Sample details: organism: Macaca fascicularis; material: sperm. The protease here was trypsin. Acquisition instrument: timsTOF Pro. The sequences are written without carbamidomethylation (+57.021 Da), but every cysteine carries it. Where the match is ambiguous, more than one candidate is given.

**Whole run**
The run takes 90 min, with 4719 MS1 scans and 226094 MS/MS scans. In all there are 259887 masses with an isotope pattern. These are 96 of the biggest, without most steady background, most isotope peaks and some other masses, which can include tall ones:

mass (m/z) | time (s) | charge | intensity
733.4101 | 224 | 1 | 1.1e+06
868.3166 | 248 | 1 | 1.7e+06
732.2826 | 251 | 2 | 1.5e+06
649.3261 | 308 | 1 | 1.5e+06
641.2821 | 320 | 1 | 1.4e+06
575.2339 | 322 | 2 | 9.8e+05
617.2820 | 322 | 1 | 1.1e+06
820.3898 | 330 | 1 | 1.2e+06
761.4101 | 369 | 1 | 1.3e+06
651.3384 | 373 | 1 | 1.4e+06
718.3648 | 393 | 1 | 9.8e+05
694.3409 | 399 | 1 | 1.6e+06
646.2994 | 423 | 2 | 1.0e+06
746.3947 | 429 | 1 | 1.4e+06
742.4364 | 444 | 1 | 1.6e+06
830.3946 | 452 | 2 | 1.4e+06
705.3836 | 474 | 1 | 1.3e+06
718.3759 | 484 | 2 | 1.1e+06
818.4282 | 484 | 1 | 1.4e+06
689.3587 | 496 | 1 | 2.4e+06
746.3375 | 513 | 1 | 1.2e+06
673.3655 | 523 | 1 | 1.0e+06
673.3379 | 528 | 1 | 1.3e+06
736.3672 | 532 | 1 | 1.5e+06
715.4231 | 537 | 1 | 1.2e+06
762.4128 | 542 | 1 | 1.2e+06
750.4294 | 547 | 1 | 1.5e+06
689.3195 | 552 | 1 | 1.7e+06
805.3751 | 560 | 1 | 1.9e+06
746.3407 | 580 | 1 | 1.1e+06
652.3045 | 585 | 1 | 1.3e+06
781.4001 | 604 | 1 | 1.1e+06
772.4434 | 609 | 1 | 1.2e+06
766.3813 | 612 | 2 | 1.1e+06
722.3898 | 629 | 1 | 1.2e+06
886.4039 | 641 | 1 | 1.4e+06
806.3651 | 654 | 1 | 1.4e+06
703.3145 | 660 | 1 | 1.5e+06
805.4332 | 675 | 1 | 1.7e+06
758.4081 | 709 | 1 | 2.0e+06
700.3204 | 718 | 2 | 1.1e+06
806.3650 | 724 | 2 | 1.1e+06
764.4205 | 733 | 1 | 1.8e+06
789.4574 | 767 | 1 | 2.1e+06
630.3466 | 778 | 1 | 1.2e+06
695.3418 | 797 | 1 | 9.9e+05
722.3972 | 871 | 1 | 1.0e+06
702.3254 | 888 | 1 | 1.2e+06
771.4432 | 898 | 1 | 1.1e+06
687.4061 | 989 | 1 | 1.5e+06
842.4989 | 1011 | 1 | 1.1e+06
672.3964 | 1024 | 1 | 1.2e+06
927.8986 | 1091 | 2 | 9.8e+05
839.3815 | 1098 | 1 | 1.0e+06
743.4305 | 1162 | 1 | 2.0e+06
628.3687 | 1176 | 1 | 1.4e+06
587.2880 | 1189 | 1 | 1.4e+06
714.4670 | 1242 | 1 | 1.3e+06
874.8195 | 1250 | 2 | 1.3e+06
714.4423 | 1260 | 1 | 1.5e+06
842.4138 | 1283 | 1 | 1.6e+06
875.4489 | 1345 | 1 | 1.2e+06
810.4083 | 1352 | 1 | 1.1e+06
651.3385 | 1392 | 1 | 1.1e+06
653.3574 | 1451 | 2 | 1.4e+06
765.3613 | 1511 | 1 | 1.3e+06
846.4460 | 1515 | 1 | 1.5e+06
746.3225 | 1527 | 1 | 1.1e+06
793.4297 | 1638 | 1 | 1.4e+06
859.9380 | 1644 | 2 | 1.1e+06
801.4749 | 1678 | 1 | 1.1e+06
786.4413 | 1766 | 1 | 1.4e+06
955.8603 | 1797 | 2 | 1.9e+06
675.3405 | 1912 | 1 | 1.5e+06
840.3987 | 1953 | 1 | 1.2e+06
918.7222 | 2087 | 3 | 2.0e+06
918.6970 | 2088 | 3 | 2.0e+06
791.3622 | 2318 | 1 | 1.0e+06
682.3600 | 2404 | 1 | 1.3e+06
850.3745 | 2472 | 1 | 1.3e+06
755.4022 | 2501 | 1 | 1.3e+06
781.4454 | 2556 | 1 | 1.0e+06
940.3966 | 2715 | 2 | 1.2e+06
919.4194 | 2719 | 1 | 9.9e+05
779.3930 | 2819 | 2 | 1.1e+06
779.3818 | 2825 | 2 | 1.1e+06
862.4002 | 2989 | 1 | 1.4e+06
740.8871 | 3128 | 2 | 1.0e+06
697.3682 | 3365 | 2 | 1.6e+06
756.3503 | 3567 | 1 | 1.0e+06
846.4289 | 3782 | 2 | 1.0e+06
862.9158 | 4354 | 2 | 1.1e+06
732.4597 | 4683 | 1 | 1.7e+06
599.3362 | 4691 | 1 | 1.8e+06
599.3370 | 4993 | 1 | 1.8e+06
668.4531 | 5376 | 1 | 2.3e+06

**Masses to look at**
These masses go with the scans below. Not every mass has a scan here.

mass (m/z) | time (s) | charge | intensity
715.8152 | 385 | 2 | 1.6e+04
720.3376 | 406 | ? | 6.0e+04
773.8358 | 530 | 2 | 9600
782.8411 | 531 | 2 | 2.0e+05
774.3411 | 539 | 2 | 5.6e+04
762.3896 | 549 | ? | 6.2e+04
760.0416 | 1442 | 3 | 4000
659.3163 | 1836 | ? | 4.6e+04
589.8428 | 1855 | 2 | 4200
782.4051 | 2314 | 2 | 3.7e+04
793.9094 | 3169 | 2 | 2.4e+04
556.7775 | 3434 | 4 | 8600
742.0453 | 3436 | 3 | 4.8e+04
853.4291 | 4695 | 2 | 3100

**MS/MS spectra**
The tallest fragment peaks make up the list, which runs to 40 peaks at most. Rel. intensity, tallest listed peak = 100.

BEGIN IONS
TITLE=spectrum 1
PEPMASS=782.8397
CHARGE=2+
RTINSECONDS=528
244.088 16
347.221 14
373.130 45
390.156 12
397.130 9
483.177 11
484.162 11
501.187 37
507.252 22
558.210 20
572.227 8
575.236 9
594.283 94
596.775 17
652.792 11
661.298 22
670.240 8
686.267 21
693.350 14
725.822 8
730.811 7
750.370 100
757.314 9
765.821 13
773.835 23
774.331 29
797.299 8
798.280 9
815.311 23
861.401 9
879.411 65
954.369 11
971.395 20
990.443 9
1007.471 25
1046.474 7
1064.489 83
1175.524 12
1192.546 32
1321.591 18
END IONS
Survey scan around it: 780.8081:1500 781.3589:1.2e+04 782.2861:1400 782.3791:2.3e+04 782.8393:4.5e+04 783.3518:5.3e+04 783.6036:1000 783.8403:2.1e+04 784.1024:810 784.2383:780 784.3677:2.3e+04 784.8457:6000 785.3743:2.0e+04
Potential peptides:
1) NEEQGQEGVSCLSK 99%
What each peak is:
244.09  b2
347.22  y3
373.13  b3
483.18  b4-H2O
484.16  b4-NH3
501.19  b4
507.25  y4
558.21  b5
594.28  y5
596.78  y11^2
661.30  y12^2
686.27  b6
693.35  y6
725.82  y13^2
750.37  y7
773.84  precursor-H2O^2
774.33  precursor-NH3^2
797.30  b7-H2O
798.28  b7-NH3
815.31  b7
861.40  y8-H2O
879.41  y8
954.37  b9-NH3
971.40  b9
990.44  y9-NH3
1007.47  y9
1046.47  y10-H2O
1064.49  y10
1175.52  y11-NH3
1192.55  y11
1321.59  y12

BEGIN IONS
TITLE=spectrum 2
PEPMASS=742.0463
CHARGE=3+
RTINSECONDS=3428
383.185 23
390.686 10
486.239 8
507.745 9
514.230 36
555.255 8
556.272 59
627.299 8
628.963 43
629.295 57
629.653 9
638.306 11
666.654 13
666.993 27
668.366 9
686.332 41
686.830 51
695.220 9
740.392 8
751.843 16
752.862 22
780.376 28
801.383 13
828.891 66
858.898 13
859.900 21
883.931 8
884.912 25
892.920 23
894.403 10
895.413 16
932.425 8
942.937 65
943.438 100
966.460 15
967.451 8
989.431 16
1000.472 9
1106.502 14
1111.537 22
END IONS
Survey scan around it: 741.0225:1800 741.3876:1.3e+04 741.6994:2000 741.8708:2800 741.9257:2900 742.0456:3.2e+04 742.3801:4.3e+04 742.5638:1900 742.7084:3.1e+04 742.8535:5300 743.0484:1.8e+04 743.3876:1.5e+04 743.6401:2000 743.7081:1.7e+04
Potential peptides:
1) ILLPADVMPYPPHPPCPPGR 90%
What each peak is:
390.69  y7^2
507.75  y9^2
514.23  internal PADVM
556.27  y10^2
628.96  y17^3
629.30  y11-NH3^2
666.65  y18^3
666.99  y18^3 13C
686.33  y12^2
686.83  y12^2 13C
751.84  y13^2
780.38  y7
801.38  y14^2
858.90  y15^2
894.40  y16^2
942.94  y17^2
943.44  y17^2 13C
1111.54  y10

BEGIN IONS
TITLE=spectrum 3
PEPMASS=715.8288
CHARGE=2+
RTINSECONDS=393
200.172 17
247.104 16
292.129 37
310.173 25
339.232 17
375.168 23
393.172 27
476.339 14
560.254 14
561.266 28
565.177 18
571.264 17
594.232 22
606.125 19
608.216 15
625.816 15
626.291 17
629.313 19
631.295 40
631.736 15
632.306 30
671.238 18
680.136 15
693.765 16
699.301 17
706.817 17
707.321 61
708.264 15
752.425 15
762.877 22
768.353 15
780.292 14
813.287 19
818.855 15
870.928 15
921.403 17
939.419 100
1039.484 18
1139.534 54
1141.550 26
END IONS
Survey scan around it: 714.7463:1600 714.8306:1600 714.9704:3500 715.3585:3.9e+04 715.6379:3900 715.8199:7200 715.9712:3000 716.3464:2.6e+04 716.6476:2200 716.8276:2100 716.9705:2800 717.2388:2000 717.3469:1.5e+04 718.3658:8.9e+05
Potential peptides:
1) YQTVGNHASYYK 75%
2) something else 25%
What each peak is:
292.13  b2
310.17  y2
393.17  b3
561.27  y10-H2O^2
631.30  y5
706.82  precursor-H2O^2
707.32  precursor-NH3^2
768.35  y6
921.40  y8-H2O
939.42  y8
1139.53  y10

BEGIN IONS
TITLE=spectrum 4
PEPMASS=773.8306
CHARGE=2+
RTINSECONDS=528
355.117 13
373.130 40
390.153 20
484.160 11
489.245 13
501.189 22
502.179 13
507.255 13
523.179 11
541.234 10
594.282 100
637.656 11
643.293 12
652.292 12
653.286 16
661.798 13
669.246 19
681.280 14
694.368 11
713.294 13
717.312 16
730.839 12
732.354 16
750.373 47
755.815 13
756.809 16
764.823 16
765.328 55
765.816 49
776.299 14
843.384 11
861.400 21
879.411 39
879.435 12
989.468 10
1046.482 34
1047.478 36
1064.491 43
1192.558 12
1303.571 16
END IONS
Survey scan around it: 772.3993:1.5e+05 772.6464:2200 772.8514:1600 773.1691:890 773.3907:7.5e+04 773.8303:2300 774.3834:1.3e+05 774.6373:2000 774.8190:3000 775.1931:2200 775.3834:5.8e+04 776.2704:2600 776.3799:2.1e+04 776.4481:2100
Relative to scan 1, the neutral mass is about 18.02 Da lighter. Recurring here: scan 1's b3, b4, y4, y5 and y7. Shifted by that mass, divided by the ion's charge: that scan's y8 to 861.40, y9 to 989.47, y10 to 1046.48, y12 to 1303.57, y12^2 to 652.29.
Potential peptides:
1) NEEQGQE[-18.0106]GVSCLSK 65%
2) NEE[-18.0106]QGQEGVSCLSK 15%
3) something else 20%
The doubt is over which residue is modified.
What each peak is (best match):
355.12  b3-H2O
373.13  b3
484.16  b4-NH3
489.25  y4-H2O
501.19  b4
507.26  y4
594.28  y5
643.29  y12-H2O^2
652.29  y12^2
669.25  b6-NH3
732.35  y7-H2O
750.37  y7
764.82  precursor-H2O^2
765.33  precursor-NH3^2
843.38  y8-H2O
861.40  y8
989.47  y9
1046.48  y10
1047.48  y10 13C
1303.57  y12

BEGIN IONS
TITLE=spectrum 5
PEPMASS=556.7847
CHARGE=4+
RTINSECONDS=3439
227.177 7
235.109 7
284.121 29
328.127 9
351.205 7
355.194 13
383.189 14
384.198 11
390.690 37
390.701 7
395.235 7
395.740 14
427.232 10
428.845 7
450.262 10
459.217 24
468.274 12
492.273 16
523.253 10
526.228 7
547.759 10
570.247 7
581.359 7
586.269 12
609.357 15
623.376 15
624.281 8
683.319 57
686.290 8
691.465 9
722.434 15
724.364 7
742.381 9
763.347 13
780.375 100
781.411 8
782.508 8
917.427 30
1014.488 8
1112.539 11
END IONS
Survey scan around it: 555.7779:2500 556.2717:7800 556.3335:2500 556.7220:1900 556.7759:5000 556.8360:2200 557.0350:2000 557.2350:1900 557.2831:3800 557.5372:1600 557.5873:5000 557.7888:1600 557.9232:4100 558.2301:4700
Potential peptides:
1) ILLPADVMPYPPHPPCPPGR 90%
What each peak is:
227.18  b2
284.12  internal PAD
383.19  internal PADV
390.69  y7^2
459.22  y8^2
547.76  y10-NH3^2
586.27  y5
623.38  b6
683.32  y6
722.43  b7
763.35  y7-NH3
780.38  y7
917.43  y8
1014.49  y9

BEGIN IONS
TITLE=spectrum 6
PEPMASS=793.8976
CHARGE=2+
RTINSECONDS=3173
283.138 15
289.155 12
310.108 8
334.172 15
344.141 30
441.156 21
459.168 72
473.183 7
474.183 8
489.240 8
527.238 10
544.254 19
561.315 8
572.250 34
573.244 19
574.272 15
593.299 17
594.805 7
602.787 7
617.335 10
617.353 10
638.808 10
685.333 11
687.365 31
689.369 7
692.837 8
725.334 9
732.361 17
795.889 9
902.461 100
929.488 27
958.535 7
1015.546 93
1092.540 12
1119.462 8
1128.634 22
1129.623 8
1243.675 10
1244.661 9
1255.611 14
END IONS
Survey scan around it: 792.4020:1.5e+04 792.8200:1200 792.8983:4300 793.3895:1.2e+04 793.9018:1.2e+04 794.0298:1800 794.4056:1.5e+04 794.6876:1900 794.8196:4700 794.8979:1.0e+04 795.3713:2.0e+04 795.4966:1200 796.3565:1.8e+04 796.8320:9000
Potential peptides:
1) DEVDILGLDGHIYK 90%
What each peak is:
344.14  b3
441.16  b4-H2O
459.17  b4
544.25  a5
572.25  b5
617.34  y5
685.33  b6
732.36  y6
902.46  y8
1015.55  y9
1128.63  y10

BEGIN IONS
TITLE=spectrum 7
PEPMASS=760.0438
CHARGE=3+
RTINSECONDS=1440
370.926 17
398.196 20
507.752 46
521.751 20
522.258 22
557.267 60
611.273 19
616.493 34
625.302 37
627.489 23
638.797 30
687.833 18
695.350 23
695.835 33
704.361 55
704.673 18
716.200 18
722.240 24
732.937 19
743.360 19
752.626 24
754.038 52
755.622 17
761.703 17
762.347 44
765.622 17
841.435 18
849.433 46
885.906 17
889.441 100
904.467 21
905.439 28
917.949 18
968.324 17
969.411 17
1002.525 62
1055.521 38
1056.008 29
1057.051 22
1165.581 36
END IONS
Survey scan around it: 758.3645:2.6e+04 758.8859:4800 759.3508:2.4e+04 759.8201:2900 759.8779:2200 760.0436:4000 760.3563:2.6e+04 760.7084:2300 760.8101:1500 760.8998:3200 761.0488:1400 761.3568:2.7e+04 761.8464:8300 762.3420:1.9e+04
Potential peptides:
1) PASSTHPNLHAYLQGNTQVSR 90%
What each peak is:
521.75  b10^2
522.26  b10^2 13C
557.27  b11^2
638.80  b12^2
695.35  b13^2
704.36  y6
754.04  precursor-H2O^3
849.43  y15^2
889.44  y8
905.44  b9
917.95  y16^2
1002.53  y9
1055.52  y19^2
1165.58  y10

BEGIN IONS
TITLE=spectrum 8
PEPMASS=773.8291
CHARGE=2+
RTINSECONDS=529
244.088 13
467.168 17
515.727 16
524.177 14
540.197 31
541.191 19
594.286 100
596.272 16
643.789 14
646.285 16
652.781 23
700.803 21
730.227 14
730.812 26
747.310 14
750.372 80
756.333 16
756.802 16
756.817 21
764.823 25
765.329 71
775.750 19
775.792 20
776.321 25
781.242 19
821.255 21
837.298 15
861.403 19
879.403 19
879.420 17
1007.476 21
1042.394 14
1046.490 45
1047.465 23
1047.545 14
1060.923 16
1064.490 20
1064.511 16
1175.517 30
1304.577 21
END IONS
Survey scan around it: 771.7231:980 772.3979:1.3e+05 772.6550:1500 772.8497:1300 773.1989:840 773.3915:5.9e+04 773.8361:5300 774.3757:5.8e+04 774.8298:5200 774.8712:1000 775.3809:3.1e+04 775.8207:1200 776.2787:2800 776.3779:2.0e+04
Potential peptides:
1) NEE[-18.0106]QGQEGVSCLSK 30%
2) NE[-18.0106]EQGQEGVSCLSK 10%
3) something else 60%
The doubt is over which residue is modified.
What each peak is (best match):
244.09  b2
540.20  b5
594.29  y5
643.79  y12-NH3^2
750.37  y7
764.82  precursor-H2O^2
765.33  precursor-NH3^2
837.30  b8-NH3
861.40  y8-H2O
879.42  y8
1007.48  y9
1046.49  y10-H2O
1047.47  y10-NH3
1064.51  y10
1175.52  y11-NH3

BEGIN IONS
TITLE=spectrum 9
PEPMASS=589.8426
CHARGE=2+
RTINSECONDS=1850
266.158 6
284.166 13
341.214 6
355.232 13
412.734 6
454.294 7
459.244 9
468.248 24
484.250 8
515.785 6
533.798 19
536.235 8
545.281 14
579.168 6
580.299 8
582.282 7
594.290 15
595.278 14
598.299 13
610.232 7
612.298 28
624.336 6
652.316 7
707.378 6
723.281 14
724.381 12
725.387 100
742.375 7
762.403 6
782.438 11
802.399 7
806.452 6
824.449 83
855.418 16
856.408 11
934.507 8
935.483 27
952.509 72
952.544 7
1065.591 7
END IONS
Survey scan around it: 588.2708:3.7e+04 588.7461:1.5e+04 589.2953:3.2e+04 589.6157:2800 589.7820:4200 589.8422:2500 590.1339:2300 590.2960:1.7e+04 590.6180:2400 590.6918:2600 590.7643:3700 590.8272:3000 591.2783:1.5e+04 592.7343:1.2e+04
Potential peptides:
1) LLQVLQEAHK 99%
What each peak is:
266.16  y2-H2O
284.17  y2
341.21  internal LQV
355.23  b3
412.73  y7^2
454.29  b4
468.25  y8-NH3^2
484.25  y4
594.29  y5-H2O
595.28  y5-NH3
612.30  y5
707.38  y6-H2O
725.39  y6
806.45  y7-H2O
824.45  y7
934.51  y8-H2O
935.48  y8-NH3
952.51  y8
1065.59  y9

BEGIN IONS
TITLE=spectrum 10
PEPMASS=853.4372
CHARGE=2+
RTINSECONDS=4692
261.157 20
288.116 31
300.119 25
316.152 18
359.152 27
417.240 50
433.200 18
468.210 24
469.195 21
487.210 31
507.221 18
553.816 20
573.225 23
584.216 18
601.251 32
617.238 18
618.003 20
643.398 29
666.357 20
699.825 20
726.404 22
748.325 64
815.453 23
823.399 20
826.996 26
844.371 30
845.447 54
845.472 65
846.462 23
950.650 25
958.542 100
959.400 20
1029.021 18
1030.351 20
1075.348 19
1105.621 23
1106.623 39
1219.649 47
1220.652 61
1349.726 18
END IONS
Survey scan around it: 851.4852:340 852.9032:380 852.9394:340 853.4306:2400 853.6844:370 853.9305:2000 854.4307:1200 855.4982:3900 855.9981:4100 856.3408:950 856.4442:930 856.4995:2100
Potential peptides:
1) SAEAQNFIDSLIELR 99%
What each peak is:
261.16  internal FI
288.12  b3
359.15  b4
417.24  y3
469.20  b5-H2O
487.21  b5
584.22  b6-NH3
601.25  b6
643.40  y5
748.33  b7
844.37  b8-NH3
845.47  y7
958.54  y8
959.40  b9-NH3
1105.62  y9
1219.65  y10
1220.65  y10 13C

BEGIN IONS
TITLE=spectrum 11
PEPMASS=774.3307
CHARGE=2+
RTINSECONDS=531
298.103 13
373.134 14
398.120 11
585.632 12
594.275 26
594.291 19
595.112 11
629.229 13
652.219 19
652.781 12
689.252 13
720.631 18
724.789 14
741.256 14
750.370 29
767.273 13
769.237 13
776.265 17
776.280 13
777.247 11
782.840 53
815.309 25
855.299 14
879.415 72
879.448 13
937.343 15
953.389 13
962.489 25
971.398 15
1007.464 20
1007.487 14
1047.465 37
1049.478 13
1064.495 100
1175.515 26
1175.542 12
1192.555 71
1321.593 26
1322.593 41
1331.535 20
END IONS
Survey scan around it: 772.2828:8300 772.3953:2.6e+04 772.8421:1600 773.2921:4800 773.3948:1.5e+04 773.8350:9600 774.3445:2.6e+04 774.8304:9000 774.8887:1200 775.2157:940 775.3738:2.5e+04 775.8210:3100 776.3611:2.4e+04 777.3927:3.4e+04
Against scan 1, the neutral mass is about 17.02 Da lighter. Recurring here: scan 1's y5, y7, y8, y9, y10, y11 and y12.
Potential peptides:
1) N[-17.0265]EEQGQEGVSCLSK 60%
2) NEEQ[-17.0265]GQEGVSCLSK 10%
3) something else 30%
The doubt is over which residue is modified.
What each peak is (best match):
594.29  y5
652.22  b6-NH3
652.78  y12-NH3^2
750.37  y7
855.30  b8
879.42  y8
937.34  b9-NH3
1007.49  y9
1047.47  y10-NH3
1064.50  y10
1175.54  y11-NH3
1192.56  y11
1321.59  y12
1322.59  y12 13C

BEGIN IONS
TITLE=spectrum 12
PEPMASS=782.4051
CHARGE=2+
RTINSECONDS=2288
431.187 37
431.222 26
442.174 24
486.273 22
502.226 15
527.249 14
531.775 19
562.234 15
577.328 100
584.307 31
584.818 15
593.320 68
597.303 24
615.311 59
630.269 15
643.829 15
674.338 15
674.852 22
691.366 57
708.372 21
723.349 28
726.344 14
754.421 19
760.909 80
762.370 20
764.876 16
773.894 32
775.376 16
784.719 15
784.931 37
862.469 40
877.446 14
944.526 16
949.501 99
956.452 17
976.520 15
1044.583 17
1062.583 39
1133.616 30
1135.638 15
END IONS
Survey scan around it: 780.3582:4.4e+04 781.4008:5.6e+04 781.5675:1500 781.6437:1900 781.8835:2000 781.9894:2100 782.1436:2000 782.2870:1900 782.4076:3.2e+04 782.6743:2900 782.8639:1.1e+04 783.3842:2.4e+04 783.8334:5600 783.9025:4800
Potential peptides:
1) MLGEALSK[+43.0058]NPGYIK 40%
2) something else 60%
What each peak is:
431.19  b4
431.22  internal PGYI
502.23  b5
577.33  y5
597.30  b6-H2O
615.31  b6
674.34  y6-NH3
691.37  y6
708.37  y13-NH3^2
773.89  precursor-NH3^2
862.47  y7
949.50  y8
1062.58  y9
1133.62  y10

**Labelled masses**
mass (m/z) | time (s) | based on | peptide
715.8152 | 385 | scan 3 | YQTVGNHASYYK (uncertain)
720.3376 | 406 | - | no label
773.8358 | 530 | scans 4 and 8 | NEEQGQE[-18.0106]GVSCLSK (site uncertain)
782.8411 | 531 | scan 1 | NEEQGQEGVSCLSK
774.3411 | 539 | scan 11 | N[-17.0265]EEQGQEGVSCLSK (uncertain)
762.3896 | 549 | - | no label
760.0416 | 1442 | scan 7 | PASSTHPNLHAYLQGNTQVSR
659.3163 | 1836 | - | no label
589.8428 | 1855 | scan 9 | LLQVLQEAHK
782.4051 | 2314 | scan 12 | MLGEALSK[+43.0058]NPGYIK (only a guess)
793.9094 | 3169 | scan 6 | DEVDILGLDGHIYK
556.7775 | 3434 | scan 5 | ILLPADVMPYPPHPPCPPGR
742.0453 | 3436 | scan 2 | ILLPADVMPYPPHPPCPPGR
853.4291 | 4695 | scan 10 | SAEAQNFIDSLIELR